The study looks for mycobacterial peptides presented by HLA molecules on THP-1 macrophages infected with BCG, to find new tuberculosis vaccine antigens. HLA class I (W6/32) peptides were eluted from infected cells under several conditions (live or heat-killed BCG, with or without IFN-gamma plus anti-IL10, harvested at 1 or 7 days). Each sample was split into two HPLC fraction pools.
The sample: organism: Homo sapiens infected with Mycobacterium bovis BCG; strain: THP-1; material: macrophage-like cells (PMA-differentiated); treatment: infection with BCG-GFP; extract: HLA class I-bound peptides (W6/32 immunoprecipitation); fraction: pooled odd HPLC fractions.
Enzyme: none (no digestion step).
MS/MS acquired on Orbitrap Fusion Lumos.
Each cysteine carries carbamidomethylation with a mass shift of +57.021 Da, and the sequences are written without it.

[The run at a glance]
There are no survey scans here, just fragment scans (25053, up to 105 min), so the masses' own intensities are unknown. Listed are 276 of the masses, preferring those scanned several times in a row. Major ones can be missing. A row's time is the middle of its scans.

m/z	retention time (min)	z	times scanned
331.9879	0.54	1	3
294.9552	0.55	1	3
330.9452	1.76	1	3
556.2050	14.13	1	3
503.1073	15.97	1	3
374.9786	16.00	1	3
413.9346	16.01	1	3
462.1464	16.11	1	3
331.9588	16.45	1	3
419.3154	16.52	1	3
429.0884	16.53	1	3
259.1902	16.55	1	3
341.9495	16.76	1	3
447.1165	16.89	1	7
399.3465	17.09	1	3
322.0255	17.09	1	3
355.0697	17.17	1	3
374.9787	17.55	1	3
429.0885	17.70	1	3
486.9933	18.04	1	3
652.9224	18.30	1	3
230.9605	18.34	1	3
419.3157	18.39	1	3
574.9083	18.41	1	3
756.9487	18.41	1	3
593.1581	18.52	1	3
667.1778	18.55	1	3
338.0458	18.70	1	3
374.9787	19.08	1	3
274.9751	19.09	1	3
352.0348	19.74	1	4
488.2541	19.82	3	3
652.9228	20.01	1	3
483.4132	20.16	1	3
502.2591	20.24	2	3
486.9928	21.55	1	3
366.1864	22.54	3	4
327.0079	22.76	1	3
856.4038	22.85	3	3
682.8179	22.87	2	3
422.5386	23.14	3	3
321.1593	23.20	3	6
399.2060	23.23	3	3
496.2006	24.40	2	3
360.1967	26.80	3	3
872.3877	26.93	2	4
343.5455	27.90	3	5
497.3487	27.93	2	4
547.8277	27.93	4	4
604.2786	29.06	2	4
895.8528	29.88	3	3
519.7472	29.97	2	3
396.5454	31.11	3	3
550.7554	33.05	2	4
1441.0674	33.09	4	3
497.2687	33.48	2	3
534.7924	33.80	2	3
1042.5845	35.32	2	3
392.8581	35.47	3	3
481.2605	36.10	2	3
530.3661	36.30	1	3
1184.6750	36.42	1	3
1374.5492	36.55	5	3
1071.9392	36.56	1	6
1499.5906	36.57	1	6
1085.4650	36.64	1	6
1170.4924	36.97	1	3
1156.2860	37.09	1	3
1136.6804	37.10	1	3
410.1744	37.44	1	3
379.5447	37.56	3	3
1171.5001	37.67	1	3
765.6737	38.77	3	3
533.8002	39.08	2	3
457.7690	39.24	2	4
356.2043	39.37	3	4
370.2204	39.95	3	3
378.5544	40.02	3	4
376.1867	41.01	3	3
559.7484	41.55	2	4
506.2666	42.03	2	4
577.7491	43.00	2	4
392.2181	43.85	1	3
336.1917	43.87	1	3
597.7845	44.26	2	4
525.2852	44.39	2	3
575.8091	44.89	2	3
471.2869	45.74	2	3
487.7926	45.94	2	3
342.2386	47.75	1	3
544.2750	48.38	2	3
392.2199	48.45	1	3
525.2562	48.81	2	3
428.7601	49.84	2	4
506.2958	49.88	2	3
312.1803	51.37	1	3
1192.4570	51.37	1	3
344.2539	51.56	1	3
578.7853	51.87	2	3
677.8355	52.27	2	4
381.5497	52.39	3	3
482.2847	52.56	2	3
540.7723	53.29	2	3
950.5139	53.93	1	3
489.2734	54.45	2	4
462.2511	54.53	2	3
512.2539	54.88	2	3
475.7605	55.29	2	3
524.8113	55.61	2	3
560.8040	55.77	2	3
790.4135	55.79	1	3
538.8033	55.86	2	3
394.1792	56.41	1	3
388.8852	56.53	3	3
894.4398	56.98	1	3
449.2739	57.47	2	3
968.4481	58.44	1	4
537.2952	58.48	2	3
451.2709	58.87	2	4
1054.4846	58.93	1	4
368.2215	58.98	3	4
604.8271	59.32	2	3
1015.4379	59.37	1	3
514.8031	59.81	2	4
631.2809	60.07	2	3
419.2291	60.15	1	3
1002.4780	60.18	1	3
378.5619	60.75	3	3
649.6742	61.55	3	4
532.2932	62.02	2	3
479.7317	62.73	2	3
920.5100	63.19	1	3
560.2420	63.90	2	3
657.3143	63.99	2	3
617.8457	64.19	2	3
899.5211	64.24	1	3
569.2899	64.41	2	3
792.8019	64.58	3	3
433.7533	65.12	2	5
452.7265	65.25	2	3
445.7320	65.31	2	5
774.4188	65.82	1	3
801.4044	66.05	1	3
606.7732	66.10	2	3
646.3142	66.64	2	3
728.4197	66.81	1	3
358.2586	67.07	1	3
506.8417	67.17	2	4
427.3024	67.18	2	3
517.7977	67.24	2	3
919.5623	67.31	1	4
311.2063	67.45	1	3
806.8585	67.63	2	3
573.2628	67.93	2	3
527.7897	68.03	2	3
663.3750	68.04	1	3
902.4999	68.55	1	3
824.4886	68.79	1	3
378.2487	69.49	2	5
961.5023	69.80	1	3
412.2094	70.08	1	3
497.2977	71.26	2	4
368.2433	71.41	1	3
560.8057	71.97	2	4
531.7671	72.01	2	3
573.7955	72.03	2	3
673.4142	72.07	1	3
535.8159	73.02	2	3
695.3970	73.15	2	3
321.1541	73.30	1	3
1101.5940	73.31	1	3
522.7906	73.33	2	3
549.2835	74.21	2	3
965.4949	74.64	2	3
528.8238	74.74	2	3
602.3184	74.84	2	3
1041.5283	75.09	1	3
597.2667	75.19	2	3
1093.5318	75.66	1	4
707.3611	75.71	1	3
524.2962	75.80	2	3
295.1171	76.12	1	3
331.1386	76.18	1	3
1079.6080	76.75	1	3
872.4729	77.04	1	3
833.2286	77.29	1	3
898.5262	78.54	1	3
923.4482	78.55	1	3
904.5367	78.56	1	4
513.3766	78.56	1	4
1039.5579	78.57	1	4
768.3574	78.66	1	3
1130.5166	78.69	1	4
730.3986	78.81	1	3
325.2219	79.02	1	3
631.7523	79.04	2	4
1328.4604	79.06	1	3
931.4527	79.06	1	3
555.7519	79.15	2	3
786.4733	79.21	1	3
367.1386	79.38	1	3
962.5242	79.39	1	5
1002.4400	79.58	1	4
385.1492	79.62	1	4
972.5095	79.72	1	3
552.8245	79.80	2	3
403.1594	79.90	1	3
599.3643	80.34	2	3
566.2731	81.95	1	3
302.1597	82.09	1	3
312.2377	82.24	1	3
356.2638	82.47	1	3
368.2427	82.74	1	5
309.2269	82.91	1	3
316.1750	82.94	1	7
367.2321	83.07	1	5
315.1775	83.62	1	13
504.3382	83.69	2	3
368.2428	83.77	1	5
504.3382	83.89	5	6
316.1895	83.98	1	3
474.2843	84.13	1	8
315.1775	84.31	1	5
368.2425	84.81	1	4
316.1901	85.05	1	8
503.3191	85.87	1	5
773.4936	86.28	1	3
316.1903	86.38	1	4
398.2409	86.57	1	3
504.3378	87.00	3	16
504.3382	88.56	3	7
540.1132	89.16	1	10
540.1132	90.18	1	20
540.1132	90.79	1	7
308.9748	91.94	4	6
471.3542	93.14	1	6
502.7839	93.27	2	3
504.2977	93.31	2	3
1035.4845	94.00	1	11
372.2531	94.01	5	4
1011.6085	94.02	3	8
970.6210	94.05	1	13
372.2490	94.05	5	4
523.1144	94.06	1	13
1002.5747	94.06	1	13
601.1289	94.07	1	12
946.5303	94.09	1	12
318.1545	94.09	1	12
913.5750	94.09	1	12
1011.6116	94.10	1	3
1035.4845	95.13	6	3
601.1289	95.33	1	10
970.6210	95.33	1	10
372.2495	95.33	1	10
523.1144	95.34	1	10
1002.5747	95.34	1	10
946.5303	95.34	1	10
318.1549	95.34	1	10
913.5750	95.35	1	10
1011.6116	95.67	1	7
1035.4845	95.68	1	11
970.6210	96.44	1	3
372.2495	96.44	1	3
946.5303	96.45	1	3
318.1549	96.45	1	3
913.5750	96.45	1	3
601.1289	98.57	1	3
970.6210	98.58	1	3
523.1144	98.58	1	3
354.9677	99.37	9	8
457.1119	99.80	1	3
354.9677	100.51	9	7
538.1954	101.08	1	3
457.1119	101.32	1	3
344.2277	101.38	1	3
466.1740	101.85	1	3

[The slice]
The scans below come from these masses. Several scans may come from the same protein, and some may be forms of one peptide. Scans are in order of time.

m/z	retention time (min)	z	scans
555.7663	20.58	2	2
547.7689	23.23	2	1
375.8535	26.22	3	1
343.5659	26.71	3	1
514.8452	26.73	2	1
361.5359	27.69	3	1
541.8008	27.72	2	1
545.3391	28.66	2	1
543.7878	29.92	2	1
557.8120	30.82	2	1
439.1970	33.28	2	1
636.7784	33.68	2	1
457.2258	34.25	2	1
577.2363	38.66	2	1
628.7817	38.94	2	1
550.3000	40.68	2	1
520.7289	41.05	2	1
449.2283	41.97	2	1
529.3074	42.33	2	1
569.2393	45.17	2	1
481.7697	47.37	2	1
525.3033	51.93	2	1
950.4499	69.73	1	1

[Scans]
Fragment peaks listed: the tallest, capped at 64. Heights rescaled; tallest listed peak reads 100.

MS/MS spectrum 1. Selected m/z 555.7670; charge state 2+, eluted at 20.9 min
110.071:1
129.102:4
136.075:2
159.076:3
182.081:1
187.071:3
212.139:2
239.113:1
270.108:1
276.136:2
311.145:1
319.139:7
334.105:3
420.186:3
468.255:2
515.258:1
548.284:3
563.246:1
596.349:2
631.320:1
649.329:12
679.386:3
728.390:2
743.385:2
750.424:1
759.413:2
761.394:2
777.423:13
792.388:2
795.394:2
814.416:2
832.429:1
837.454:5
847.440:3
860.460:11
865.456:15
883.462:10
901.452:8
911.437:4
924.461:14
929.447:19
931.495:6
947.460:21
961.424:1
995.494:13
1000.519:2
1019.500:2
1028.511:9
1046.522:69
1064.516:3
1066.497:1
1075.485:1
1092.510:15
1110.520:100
Ranking:
1. DAM(ox)KTKTHY (prob. 0.99)
From: MHC class I polypeptide-related sequence A (MICA, Q29983, Homo sapiens) (or a close relative)
Fragment ions: H immonium (110.071), Y immonium (136.075), a2 (159.076), y1 (182.081), b2 (187.071), b3-CH4SO (270.108), y2 (319.139), b3 (334.105), y3 (420.186), internal TKTH (468.255), y4 (548.284), b5 (563.246), y5-H2O (631.320), y5 (649.329), b7-CH4SO (728.390), y6-H2O (759.413), y6 (777.423), b7 (792.388), y7-CH4SO (860.460), a8 (901.452), b8-H2O (911.437), y7 (924.461), b8 (929.447), y8-CH4SO (931.495), y8 (995.494), prec (1110.520)

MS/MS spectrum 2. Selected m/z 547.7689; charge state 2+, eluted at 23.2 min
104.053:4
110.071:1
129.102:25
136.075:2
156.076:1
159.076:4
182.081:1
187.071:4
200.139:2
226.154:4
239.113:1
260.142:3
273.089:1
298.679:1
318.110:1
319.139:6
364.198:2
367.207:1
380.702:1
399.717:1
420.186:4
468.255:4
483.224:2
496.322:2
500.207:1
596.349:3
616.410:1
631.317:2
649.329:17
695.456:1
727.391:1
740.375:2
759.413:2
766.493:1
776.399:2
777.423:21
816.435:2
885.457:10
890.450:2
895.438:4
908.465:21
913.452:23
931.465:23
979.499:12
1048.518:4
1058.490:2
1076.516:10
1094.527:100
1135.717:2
Compared with scan 1, this peptide measures about 16.00 Da lighter. The peaks in common include that scan's b2, y1, y2, y3, y5 and y6. Moved by the same mass: that scan's b3 to 318.110, b7 to 776.399, b8 to 913.452, y7 to 908.465, y8 to 979.499.
Ranking:
1. DAMKTKTHY (prob. 0.99)
From: MHC class I polypeptide-related sequence A (MICA, Q29983, Homo sapiens) (or a close relative)
Fragment ions: M immonium (104.053), H immonium (110.071), Y immonium (136.075), a2 (159.076), y1 (182.081), b2 (187.071), b3 (318.110), y2 (319.139), internal KTH (367.207), y6-NH3++ (380.702), y3 (420.186), internal TKTH (468.255), y5-H2O (631.317), y5 (649.329), y6-H2O (759.413), b7 (776.399), y6 (777.423), a8 (885.457), y7-H2O (890.450), b8-H2O (895.438), y7 (908.465), b8 (913.452), y8 (979.499), prec (1094.527)

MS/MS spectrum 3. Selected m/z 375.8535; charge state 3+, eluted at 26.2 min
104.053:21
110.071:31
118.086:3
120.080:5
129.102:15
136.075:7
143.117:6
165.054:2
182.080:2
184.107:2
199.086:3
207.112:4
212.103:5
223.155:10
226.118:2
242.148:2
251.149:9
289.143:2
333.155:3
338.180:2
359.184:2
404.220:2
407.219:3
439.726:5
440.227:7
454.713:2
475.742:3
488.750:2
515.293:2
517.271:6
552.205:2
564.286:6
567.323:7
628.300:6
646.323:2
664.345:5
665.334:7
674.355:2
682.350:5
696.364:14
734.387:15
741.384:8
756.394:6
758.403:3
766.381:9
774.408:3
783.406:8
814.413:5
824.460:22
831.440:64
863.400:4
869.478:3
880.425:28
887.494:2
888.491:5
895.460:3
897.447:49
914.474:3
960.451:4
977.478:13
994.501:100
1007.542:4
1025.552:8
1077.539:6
Ranking:
1. MPNTTSRRY (prob. 0.99)
From: Trafficking kinesin-binding protein 1 (TRAK1, Q9UPV9, Homo sapiens)
Fragment ions: M immonium (104.053), Y immonium (136.075), y1 (182.080), internal PN-CO (184.107), internal PN (212.103), y2 (338.180), y7-H2O++ (440.227), y8-H2O++ (488.750), y4-NH3 (564.286), y5-H2O (664.345), y5-NH3 (665.334), y6-NH3 (766.381), y6 (783.406), y7-NH3 (880.425), y7 (897.447), y8-NH3 (977.478), y8 (994.501)

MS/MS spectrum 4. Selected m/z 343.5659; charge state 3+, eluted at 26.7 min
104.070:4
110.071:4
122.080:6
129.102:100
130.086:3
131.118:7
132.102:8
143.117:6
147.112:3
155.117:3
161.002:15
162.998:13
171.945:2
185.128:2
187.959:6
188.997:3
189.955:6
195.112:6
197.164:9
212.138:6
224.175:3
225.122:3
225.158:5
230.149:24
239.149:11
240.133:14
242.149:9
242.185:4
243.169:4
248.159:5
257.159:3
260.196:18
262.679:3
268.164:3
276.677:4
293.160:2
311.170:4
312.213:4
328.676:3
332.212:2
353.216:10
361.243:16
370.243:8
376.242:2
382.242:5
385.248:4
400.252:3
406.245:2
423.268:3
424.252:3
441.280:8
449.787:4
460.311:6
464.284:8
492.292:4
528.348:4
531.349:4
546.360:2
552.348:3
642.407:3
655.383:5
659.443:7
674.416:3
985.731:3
Ranking:
1. KLQKAVTKL (prob. 0.99)
From: E3 ubiquitin-protein ligase TRIM38 (TRIM38, O00635, Homo sapiens)
Fragment ions: y1 (132.102), b2-H2O (224.175), b2-NH3 (225.158), b2 (242.185), y2-NH3 (243.169), y2 (260.196), b5-NH3++ (276.677), b3-NH3 (353.216), y3 (361.243), b3 (370.243), b7-H2O++ (376.242), b7++ (385.248), internal KAVT (400.252), internal LQKA (441.280), y4 (460.311), y5 (531.349), b5-NH3 (552.348), y6 (659.443)

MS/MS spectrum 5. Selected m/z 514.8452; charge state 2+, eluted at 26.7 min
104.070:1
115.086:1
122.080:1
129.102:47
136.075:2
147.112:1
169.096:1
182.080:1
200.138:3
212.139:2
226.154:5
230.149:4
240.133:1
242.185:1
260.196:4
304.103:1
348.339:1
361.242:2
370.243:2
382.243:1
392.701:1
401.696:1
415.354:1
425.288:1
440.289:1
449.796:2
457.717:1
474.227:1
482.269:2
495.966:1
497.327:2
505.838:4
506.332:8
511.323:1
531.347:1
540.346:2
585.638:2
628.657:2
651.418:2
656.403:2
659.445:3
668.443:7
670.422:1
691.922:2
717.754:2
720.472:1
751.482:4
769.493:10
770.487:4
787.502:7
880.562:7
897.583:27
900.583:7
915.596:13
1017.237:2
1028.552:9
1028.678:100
The same neutral mass as scan 4, at another charge and at about the same time. The peaks in common include scan 4's b2, b3, y2, y3, y5 and y6.
Ranking:
1. KLQKAVTKL (prob. 0.99)
From: E3 ubiquitin-protein ligase TRIM38 (TRIM38, O00635, Homo sapiens)
Fragment ions: b2 (242.185), y2 (260.196), y3 (361.242), b3 (370.243), b8-H2O++ (440.289), prec-H2O++ (505.838), prec-NH3++ (506.332), y5 (531.347), b6-NH3 (651.418), y6 (659.445), b6 (668.443), b7-H2O (751.482), b7 (769.493), y7 (787.502), b8-NH3 (880.562), b8 (897.583), y8 (900.583), prec (1028.678)

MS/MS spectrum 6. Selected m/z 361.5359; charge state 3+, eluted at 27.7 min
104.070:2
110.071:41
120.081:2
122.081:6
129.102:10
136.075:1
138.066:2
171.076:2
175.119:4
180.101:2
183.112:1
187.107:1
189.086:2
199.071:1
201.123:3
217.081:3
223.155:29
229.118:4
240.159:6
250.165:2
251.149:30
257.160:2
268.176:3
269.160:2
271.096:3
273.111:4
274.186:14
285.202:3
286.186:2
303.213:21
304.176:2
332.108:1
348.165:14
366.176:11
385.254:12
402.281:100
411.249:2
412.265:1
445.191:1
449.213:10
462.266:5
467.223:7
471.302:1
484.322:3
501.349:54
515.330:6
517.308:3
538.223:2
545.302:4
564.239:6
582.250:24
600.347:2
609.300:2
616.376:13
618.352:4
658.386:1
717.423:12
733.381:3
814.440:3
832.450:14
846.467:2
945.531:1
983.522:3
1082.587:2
Ranking:
1. HLDTDVKRV (prob. 0.99)
From: Chaperone Ric-8A (RIC8A, Q9NPQ8, Homo sapiens)
Fragment ions: H immonium (110.071), internal DT-CO (189.086), internal DT-H2O (199.071), internal LD-CO (201.123), internal DT (217.081), a2 (223.155), internal LD (229.118), b2 (251.149), y2-NH3 (257.160), y2 (274.186), internal KR (285.202), internal DTD (332.108), b3-H2O (348.165), b3 (366.176), y3-NH3 (385.254), y3 (402.281), internal LDTD (445.191), b4-H2O (449.213), b4 (467.223), y4-NH3 (484.322), y4 (501.349), b5-H2O (564.239), b5 (582.250), y5 (616.376), y6 (717.423), y7-H2O (814.440), y7 (832.450), y8 (945.531), prec (1082.587)

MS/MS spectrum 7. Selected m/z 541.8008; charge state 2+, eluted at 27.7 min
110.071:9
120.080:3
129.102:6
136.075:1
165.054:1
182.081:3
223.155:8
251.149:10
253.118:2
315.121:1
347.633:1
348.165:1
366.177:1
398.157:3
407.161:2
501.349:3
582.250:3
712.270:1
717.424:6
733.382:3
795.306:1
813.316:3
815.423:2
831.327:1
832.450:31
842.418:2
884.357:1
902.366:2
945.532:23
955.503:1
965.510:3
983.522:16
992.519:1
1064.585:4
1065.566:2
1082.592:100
Same neutral mass as scan 6, at another charge and at about the same time. Shared peaks include that scan's b2, b3, b5, y4, y6, y7 and y8.
Ranking:
1. HLDTDVKRV (prob. 0.99)
From: Chaperone Ric-8A (RIC8A, Q9NPQ8, Homo sapiens)
Fragment ions: H immonium (110.071), a2 (223.155), b2 (251.149), b3-H2O (348.165), b3 (366.177), y4 (501.349), b5 (582.250), y6 (717.424), y7-NH3 (815.423), y7 (832.450), y8 (945.532), b8 (965.510), prec (1082.592)

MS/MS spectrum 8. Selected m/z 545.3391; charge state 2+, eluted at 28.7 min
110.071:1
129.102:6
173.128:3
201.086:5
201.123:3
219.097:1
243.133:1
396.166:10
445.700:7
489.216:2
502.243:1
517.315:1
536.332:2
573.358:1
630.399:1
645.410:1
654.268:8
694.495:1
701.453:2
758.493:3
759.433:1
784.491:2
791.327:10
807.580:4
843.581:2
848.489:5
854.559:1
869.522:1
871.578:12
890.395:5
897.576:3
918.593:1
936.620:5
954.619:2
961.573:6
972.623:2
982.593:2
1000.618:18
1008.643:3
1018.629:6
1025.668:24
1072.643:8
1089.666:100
Ranking:
1. KLM(ox)KKLLEA (prob. 0.99)
From: Alpha-soluble NSF attachment protein (NAPA, P54920, Homo sapiens)
Fragment ions: y2-H2O (201.086), y2 (219.097), b4 (517.315), prec-H2O++ (536.332), y5 (573.358), b5 (645.410), b6-CH4SO (694.495), y6 (701.453), b6 (758.493), y7-CH4SO (784.491), b7-CH4SO (807.580), a7 (843.581), y7 (848.489), b7-NH3 (854.559), b7 (871.578), y8-CH4SO (897.576), b8-CH4SO (936.620), y8 (961.573), a8 (972.623), b8 (1000.618), prec (1089.666)

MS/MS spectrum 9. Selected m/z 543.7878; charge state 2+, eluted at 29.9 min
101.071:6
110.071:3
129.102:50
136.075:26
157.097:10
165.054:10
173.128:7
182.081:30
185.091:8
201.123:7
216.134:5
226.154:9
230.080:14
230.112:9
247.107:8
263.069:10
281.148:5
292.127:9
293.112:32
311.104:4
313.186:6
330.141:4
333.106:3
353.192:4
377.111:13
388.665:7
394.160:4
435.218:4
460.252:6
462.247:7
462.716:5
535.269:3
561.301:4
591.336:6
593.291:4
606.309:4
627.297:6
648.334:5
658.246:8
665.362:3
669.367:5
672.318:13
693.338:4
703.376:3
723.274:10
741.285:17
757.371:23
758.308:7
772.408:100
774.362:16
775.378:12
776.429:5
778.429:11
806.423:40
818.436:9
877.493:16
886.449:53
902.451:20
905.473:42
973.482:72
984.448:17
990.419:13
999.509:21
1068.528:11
Ranking:
1. ISNPTRHVY (prob. 0.99)
From: Transducin-like enhancer protein 3 (TLE3, Q04726, Homo sapiens) (or a close relative)
Fragment ions: H immonium (110.071), Y immonium (136.075), a2 (173.128), y1 (182.081), b2 (201.123), y2 (281.148), y7-NH3++ (435.218), prec-NH3++ (535.269), internal PTRHV (591.336), b6 (669.367), y6 (772.408), a7 (778.429), b7 (806.423), y7 (886.449), y8 (973.482)

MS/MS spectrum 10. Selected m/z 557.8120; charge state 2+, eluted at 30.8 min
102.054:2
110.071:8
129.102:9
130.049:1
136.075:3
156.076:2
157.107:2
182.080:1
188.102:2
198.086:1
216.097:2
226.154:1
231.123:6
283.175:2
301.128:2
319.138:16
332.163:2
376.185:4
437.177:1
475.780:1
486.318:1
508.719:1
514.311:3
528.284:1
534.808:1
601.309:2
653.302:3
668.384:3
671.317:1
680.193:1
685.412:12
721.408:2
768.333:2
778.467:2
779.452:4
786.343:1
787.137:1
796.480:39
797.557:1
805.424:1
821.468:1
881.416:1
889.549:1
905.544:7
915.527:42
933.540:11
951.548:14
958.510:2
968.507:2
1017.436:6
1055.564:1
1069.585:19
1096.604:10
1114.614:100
Ranking:
1. RPIFPGKHY (prob. 0.99)
From: Mitogen-activated protein kinase 1 (MAPK1, P28482, Homo sapiens) (or a close relative)
Fragment ions: H immonium (110.071), Y immonium (136.075), y1 (182.080), internal PGK (283.175), y2-H2O (301.128), y2 (319.138), a4 (486.318), b4 (514.311), y5 (601.309), b6 (668.384), b7-H2O (778.467), b7-NH3 (779.452), b7 (796.480), a8 (905.544), b8-H2O (915.527), b8 (933.540), y8 (958.510), prec (1114.614)

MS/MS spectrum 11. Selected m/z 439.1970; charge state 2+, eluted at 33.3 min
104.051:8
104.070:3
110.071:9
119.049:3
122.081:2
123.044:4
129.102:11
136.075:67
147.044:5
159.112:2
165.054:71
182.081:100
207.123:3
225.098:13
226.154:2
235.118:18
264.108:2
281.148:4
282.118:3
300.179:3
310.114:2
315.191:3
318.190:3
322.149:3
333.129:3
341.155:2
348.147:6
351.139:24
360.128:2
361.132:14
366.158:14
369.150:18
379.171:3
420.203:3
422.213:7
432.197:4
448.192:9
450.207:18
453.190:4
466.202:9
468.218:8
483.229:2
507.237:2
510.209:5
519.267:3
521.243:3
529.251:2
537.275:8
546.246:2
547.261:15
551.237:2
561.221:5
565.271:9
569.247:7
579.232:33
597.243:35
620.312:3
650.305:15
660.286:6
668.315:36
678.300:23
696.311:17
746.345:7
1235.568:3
Ranking:
1. MPHSGSVY (prob. 0.99)
From: Nuclear receptor subfamily 4 group A member 2 (NR4A2, P43354, Homo sapiens)
Fragment ions: M immonium (104.051), H immonium (110.071), Y immonium (136.075), y1 (182.081), internal PH-CO (207.123), internal HS (225.098), internal PH (235.118), internal HSG-H2O (264.108), y2 (281.148), internal HSG (282.118), internal PHS (322.149), b3-H2O (348.147), b3 (366.158), internal HSGS (369.150), internal PHSG (379.171), b4 (453.190), internal PHSGS (466.202), b5 (510.209), internal PHSGSV (565.271), a6 (569.247), b6-H2O (579.232), b6 (597.243), a7 (668.315), b7-H2O (678.300), b7 (696.311), y7 (746.345)

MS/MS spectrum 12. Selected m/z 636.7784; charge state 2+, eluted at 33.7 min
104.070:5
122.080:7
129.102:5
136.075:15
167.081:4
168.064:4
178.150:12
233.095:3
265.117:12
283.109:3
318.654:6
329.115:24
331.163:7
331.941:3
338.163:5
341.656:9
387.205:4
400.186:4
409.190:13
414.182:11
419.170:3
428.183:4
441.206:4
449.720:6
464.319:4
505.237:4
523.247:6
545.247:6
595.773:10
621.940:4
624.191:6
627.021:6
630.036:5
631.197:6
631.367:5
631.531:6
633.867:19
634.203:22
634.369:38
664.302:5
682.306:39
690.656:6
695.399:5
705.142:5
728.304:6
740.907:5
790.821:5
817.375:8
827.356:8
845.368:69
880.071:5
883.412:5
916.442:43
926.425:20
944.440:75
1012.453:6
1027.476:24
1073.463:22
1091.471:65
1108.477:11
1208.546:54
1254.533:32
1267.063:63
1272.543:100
Ranking:
1. EMQRHYVM(ox)Y (prob. 0.99)
From: Transducin-like enhancer protein 3 (TLE3, Q04726, Homo sapiens) (or a close relative)
Fragment ions: Y immonium (136.075), a2 (233.095), y2-CH4SO (265.117), y2 (329.115), b5++ (341.656), b6-H2O++ (414.182), y3 (428.183), b4 (545.247), b5-H2O (664.302), b5 (682.306), y5 (728.304), a6 (817.375), b6-H2O (827.356), b6 (845.368), a7 (916.442), b7-H2O (926.425), b7 (944.440), b8-CH4SO (1027.476), b8-H2O (1073.463), b8 (1091.471), prec (1272.543)

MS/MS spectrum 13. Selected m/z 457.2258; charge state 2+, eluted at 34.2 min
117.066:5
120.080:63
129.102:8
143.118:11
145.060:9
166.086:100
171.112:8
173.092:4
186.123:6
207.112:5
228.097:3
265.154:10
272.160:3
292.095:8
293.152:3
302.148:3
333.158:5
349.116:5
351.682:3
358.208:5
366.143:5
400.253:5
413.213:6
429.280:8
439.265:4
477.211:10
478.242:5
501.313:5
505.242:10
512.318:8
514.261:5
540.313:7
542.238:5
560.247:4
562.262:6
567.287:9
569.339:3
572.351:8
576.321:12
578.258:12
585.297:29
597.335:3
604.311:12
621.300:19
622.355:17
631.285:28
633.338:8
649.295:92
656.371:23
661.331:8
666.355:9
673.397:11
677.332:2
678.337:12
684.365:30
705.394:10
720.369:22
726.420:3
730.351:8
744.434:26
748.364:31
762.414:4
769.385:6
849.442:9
Ranking:
1. SGM(ox)GKTAVF (prob. 0.99)
From: Spliceosome RNA helicase DDX39B (DDX39B, Q13838, Homo sapiens) (or a close relative)
Fragment ions: a2 (117.066), F immonium (120.080), internal AV-CO (143.118), b2 (145.060), y1 (166.086), internal AV (171.112), internal TA (173.092), internal GK (186.123), b3-CH4SO (228.097), y2 (265.154), internal TAV (272.160), b3 (292.095), internal M(ox)GK (333.158), b4 (349.116), internal GKTA (358.208), internal KTAV (400.253), b5-CH4SO (413.213), b5 (477.211), b6-CH4SO (514.261), b6-H2O (560.247), b6 (578.258), b7-CH4SO (585.297), a7 (621.300), y6 (622.355), b7-H2O (631.285), b7 (649.295), b8-CH4SO (684.365), y7-CH4SO (705.394), a8 (720.369), b8-H2O (730.351), b8 (748.364), y8-CH4SO (762.414), y7 (769.385)

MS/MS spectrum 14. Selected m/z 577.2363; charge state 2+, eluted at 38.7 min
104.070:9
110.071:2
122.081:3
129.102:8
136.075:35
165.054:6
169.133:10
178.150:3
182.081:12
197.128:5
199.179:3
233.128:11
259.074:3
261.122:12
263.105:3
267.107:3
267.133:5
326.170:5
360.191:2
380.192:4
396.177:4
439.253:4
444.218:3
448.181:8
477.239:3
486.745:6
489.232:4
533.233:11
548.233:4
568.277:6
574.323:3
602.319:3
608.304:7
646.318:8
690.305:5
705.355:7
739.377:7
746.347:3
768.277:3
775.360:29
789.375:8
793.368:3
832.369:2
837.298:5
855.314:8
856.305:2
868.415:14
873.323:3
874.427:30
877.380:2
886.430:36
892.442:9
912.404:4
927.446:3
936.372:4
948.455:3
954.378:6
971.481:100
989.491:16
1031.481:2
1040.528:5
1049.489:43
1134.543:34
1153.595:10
Compared with scan 11, this peptide measures about 276.08 Da heavier. The peaks in common include scan 11's y1 and y7. Shifted by that mass: that scan's b6 to 873.323 (b8 here).
Ranking:
1. EM(ox)MPHSGSVY (prob. 0.85)
2. other (prob. 0.15)
From: Nuclear receptor subfamily 4 group A member 2 (NR4A2, P43354, Homo sapiens)
Fragment ions: H immonium (110.071), Y immonium (136.075), y1 (182.081), b2-H2O (259.074), y7 (746.347), b7-H2O (768.277), b8-H2O (855.314), b8 (873.323), y8 (877.380), b9-H2O (954.378)

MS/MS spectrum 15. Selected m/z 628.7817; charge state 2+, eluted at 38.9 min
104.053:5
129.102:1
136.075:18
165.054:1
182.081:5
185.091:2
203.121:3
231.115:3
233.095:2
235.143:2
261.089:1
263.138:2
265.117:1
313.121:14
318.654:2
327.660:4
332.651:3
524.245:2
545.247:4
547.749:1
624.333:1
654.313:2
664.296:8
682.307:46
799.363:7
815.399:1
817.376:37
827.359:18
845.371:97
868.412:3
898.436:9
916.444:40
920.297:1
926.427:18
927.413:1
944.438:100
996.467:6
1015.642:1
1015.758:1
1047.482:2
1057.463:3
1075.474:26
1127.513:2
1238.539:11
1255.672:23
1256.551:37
Compared with scan 12, this peptide measures about 15.99 Da lighter. The peaks in common include scan 12's b4, b5, b6 and b7. Shifted by that mass: scan 12's b8 to 1075.474, y2 to 313.121.
Ranking:
1. EMQRHYVMY (prob. 0.99)
From: Transducin-like enhancer protein 3 (TLE3, Q04726, Homo sapiens) (or a close relative)
Fragment ions: M immonium (104.053), Y immonium (136.075), y1 (182.081), internal VM-CO (203.121), internal VM (231.115), a2 (233.095), internal YV-CO (235.143), b2 (261.089), internal YV (263.138), y2 (313.121), b5-H2O++ (332.651), b4 (545.247), a5 (654.313), b5-H2O (664.296), b5 (682.307), a6 (817.376), b6-H2O (827.359), b6 (845.371), y6 (868.412), a7 (916.444), b7-H2O (926.427), b7-NH3 (927.413), b7 (944.438), y7 (996.467), a8 (1047.482), b8-H2O (1057.463), b8 (1075.474), y8 (1127.513), prec (1256.551)

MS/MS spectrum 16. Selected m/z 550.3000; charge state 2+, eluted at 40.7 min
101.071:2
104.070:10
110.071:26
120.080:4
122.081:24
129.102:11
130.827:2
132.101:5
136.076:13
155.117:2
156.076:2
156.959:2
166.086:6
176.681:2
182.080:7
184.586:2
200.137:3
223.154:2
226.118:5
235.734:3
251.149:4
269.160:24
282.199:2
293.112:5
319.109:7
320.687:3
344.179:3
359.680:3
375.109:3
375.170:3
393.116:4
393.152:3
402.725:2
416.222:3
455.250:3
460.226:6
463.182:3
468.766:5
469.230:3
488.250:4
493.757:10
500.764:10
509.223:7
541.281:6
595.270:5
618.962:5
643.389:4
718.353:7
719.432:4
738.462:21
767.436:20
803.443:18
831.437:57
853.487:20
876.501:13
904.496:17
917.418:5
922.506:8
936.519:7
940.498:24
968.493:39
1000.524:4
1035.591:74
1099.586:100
Ranking:
1. VM(ox)DTRVIHI (prob. 0.99)
From: Cyclic AMP-dependent transcription factor ATF-6 beta (ATF6B, Q99941, Homo sapiens)
Fragment ions: H immonium (110.071), y1 (132.101), y2-H2O (251.149), y2 (269.160), b6++ (359.680), b7++ (416.222), b4 (463.182), y8-CH4SO++ (468.766), y8++ (500.764), b6 (718.353), y6 (738.462), b7-CH4SO (767.436), a7 (803.443), b7 (831.437), y7 (853.487), b8-CH4SO (904.496), y8-CH4SO (936.519), a8 (940.498), b8 (968.493), y8 (1000.524), prec (1099.586)

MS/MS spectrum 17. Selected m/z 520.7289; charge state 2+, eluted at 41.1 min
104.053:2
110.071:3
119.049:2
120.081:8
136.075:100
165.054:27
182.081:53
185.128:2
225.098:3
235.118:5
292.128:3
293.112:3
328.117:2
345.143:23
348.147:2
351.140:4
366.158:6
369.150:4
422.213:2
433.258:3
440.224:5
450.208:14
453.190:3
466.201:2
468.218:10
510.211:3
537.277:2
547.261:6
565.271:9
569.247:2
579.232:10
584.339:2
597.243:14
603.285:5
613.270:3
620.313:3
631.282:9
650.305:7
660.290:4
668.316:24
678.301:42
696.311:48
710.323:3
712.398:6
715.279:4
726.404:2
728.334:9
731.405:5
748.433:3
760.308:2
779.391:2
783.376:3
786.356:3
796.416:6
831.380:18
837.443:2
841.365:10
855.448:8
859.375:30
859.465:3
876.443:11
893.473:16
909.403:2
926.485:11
Relative to scan 11, this peptide measures about 163.06 Da heavier. The peaks in common include that scan's b3, b4, b5, b6, b7 and y1. Shifted by that mass: that scan's y7 to 909.403 (y8 here).
Ranking:
1. MPHSGSVYY (prob. 0.99)
From: Nuclear receptor subfamily 4 group A member 2 (NR4A2, P43354, Homo sapiens)
Fragment ions: M immonium (104.053), H immonium (110.071), Y immonium (136.075), y1 (182.081), internal HS (225.098), internal PH (235.118), y2 (345.143), b3-H2O (348.147), b3 (366.158), internal HSGS (369.150), b4 (453.190), internal PHSGS (466.201), b5 (510.211), internal PHSGSV (565.271), a6 (569.247), b6-H2O (579.232), b6 (597.243), a7 (668.316), b7-H2O (678.301), b7 (696.311), a8 (831.380), b8-H2O (841.365), b8 (859.375), y8 (909.403)
Looks chimeric with: FPSKTVAQY, charge 2, m/z 520.77; its peaks: b7 (731.405), y7 (796.416), b8 (859.465), y8 (893.473)

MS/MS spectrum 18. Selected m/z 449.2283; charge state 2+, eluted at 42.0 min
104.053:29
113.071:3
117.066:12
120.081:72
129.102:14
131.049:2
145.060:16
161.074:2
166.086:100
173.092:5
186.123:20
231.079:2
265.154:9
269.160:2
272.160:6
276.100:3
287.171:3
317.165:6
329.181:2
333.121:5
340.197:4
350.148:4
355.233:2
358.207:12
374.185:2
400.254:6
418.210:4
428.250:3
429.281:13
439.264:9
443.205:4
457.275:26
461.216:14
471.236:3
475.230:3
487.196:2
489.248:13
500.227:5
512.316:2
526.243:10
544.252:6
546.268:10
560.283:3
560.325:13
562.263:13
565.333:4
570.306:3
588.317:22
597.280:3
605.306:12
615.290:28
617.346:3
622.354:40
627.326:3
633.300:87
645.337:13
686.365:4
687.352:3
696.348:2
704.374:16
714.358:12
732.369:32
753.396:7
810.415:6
Against scan 13, this peptide measures about 16.00 Da lighter. Recurring here: that scan's b2, y1, y2 and y6. Shifted by that mass: scan 13's b3 to 276.100, b4 to 333.121, b5 to 461.216, b6 to 562.263, b7 to 633.300.
Ranking:
1. SGMGKTAVF (prob. 0.99)
From: Spliceosome RNA helicase DDX39B (DDX39B, Q13838, Homo sapiens) (or a close relative)
Fragment ions: M immonium (104.053), a2 (117.066), F immonium (120.081), b2 (145.060), y1 (166.086), internal TA (173.092), internal GK (186.123), y2 (265.154), internal GKT-H2O (269.160), internal TAV (272.160), b3 (276.100), internal GKT (287.171), internal MGK (317.165), b4 (333.121), internal GKTA (358.207), internal GMGK (374.185), internal KTAV (400.254), internal MGKT (418.210), b5-H2O (443.205), b5 (461.216), b6-H2O (544.252), b6 (562.263), y5 (565.333), a7 (605.306), b7-H2O (615.290), y6 (622.354), b7 (633.300), a8 (704.374), b8-H2O (714.358), b8 (732.369), y7 (753.396), y8 (810.415)

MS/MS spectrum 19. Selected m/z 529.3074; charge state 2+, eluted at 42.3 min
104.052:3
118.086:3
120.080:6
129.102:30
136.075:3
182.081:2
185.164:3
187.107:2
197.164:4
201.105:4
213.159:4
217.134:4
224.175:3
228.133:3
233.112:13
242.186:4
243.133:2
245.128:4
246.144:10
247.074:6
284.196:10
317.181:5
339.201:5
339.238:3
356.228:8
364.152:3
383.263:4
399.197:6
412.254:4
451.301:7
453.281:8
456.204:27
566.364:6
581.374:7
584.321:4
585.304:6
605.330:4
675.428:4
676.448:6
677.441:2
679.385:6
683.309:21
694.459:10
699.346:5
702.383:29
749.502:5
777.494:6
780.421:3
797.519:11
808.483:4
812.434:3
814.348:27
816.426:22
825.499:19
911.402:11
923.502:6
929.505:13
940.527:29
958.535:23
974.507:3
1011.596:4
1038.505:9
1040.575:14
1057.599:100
Ranking:
1. KLNPKIMDV (prob. 0.99)
From: Tensin-3 (TNS3, Q68CZ2, Homo sapiens)
Fragment ions: M immonium (104.052), y1 (118.086), b2-H2O (224.175), y2 (233.112), b2 (242.186), b3-NH3 (339.201), internal PKI (339.238), b3 (356.228), y3 (364.152), b4 (453.281), b5 (581.374), internal PKIMD (585.304), y5 (605.330), b6-H2O (676.448), b6 (694.459), y6 (702.383), y7 (816.426), b7 (825.499), b8-NH3 (923.502), y8 (929.505), b8 (940.527), prec (1057.599)

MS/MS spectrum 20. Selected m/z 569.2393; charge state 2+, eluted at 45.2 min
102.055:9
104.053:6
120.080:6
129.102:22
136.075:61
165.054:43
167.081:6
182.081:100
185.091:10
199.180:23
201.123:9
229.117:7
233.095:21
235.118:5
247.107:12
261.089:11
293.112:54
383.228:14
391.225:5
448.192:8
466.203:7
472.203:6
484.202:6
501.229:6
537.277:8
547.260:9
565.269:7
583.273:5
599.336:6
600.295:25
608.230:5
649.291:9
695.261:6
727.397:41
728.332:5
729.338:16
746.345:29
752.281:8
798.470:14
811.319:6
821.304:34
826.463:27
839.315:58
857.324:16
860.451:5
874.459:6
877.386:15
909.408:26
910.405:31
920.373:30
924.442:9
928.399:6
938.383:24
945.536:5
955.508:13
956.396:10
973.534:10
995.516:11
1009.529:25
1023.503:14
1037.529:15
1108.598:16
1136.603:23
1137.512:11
Compared with scan 14, the neutral mass is about 15.99 Da lighter. The peaks in common include that scan's y1, y7 and y8. Moved by the same mass: scan 14's b8 to 857.324.
Ranking:
1. EMMPHSGSVY (prob. 0.99)
From: Nuclear receptor subfamily 4 group A member 2 (NR4A2, P43354, Homo sapiens)
Fragment ions: a1 (102.055), M immonium (104.053), Y immonium (136.075), y1 (182.081), a2 (233.095), b2 (261.089), internal PHSGS (466.203), internal PHSGSV (565.269), b5-H2O (608.230), y6 (649.291), b6-H2O (695.261), y7-H2O (728.332), y7 (746.345), b7-H2O (752.281), b8-H2O (839.315), b8 (857.324), y8 (877.386), a9 (928.399), b9-H2O (938.383), b9 (956.396)

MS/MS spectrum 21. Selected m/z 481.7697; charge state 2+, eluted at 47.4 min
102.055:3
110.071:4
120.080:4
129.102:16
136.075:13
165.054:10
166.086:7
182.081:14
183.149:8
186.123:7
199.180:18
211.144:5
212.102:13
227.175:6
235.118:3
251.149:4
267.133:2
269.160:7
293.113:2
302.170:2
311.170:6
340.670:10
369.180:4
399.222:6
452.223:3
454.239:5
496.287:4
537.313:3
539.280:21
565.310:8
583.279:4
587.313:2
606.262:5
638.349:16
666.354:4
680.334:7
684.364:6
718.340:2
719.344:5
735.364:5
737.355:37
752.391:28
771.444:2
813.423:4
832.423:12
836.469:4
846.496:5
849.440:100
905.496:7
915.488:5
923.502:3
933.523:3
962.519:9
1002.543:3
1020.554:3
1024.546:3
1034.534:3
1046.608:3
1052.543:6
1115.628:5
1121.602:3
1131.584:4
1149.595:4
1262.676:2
Ranking:
1. LPNVGKSTF (prob. 0.99)
From: Obg-like ATPase 1 (OLA1, Q9NTK5, Homo sapiens)
Fragment ions: F immonium (120.080), y1 (166.086), a2 (183.149), internal GK (186.123), b2 (211.144), internal PN (212.102), y2 (267.133), internal PNV (311.170), internal PNVGK (496.287), y5 (539.280), y6 (638.349), y7-NH3 (735.364), y7 (752.391), y8-NH3 (832.423), y8 (849.440)

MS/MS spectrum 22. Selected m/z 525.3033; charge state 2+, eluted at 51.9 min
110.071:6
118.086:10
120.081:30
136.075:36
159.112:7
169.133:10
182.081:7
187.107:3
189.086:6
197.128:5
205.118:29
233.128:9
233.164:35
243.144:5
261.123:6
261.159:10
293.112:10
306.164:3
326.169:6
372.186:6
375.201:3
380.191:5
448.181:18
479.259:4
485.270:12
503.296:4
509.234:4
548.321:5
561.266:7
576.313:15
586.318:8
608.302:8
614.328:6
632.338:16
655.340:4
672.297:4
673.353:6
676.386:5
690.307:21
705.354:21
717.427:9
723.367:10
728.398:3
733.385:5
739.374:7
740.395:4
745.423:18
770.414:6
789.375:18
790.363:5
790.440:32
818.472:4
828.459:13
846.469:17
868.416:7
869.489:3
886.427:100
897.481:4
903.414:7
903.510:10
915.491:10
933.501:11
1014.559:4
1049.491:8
Ranking:
1. FLNKEITSV-(amid) (prob. 0.99)
From: Translation initiation factor eIF2B subunit delta (EIF2B4, Q9UI10, Homo sapiens)
Fragment ions: F immonium (120.081), a2 (233.164), b2 (261.159), internal NKE (372.186), b3 (375.201), internal LNKE (485.270), b4 (503.296), b5-H2O (614.328), b5 (632.338), a6 (717.427), b6-NH3 (728.398), b6 (745.423), a7 (818.472), b7-H2O (828.459), b7 (846.469), b8-H2O (915.491), b8 (933.501)
Looks chimeric with: YPVEIHEY, charge 2, m/z 525.25; its peaks: y1 (182.081), b2 (261.123), y3 (448.181), y4 (561.266), y5 (690.307), b6 (739.374), y6 (789.375), b7 (868.416), y7 (886.427)

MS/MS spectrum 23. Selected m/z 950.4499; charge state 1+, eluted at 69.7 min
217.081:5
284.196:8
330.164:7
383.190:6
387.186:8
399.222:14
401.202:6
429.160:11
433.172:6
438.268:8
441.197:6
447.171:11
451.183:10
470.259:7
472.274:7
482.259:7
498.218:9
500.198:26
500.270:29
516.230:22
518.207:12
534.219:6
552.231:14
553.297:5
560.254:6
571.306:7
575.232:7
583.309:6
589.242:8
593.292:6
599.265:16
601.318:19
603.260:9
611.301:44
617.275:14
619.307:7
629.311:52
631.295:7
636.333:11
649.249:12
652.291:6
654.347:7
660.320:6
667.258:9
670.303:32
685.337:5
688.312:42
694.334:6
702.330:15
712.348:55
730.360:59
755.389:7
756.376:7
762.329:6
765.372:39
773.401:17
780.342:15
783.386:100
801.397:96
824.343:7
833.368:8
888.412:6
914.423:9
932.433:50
Ranking:
1. GLIDTETAM (prob. 0.99)
From: 11-beta-hydroxysteroid dehydrogenase 1 (HSD11B1, P28845, Homo sapiens)
Fragment ions: internal DT (217.081), b3 (284.196), internal IDT (330.164), b4 (399.222), y4-H2O (433.172), internal DTET (447.171), y4 (451.183), a5 (472.274), b5-H2O (482.259), b5 (500.270), y5-H2O (534.219), y5 (552.231), a6 (601.318), b6-H2O (611.301), b6 (629.311), y6-H2O (649.249), y6 (667.258), b7-H2O (712.348), b7 (730.360), y7-H2O (762.329), a8 (773.401), y7 (780.342), b8-H2O (783.386), b8 (801.397), prec-H2O (932.433)

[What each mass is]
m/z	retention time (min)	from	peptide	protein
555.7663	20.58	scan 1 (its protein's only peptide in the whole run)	DAM(ox)KTKTHY	MICA (or a close relative) (rests on one peptide)
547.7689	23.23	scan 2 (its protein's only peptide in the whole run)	DAMKTKTHY	MICA (or a close relative) (rests on one peptide)
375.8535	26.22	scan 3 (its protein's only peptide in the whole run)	MPNTTSRRY	TRAK1 (rests on one peptide)
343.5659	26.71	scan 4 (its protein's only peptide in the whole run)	KLQKAVTKL	TRIM38 (rests on one peptide)
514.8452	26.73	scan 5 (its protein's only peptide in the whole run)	KLQKAVTKL	TRIM38 (rests on one peptide)
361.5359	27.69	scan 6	HLDTDVKRV	RIC8A
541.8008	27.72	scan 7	HLDTDVKRV	RIC8A
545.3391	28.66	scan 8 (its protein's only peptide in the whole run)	KLM(ox)KKLLEA	NAPA (rests on one peptide)
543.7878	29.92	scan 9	ISNPTRHVY	TLE3 (or a close relative)
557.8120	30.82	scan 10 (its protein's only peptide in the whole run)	RPIFPGKHY	MAPK1 (or a close relative) (rests on one peptide)
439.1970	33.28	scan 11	MPHSGSVY	NR4A2
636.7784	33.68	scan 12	EMQRHYVM(ox)Y	TLE3 (or a close relative)
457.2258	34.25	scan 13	SGM(ox)GKTAVF	DDX39B (or a close relative)
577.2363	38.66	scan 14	EM(ox)MPHSGSVY	NR4A2
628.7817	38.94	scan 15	EMQRHYVMY	TLE3 (or a close relative)
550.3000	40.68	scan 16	VM(ox)DTRVIHI	ATF6B
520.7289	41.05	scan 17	MPHSGSVYY	NR4A2
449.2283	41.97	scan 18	SGMGKTAVF	DDX39B (or a close relative)
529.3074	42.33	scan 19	KLNPKIMDV	TNS3
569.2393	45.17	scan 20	EMMPHSGSVY	NR4A2
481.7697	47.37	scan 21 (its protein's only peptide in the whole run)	LPNVGKSTF	OLA1 (rests on one peptide)
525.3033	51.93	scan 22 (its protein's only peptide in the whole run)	FLNKEITSV-(amid)	EIF2B4 (rests on one peptide)
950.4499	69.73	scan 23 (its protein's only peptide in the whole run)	GLIDTETAM	HSD11B1 (rests on one peptide)

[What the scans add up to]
- Scans 9, 12 and 15: 2 peptides of Transducin-like enhancer protein 3 (TLE3, Q04726, Homo sapiens). These scans cover residues 56-64 and 494-502 of its 772 residues. Each could also come from a close relative.
- Scans 11, 14, 17 and 20: 3 peptides of Nuclear receptor subfamily 4 group A member 2 (NR4A2, P43354, Homo sapiens). These scans cover residues 112-122 of its 598 residues.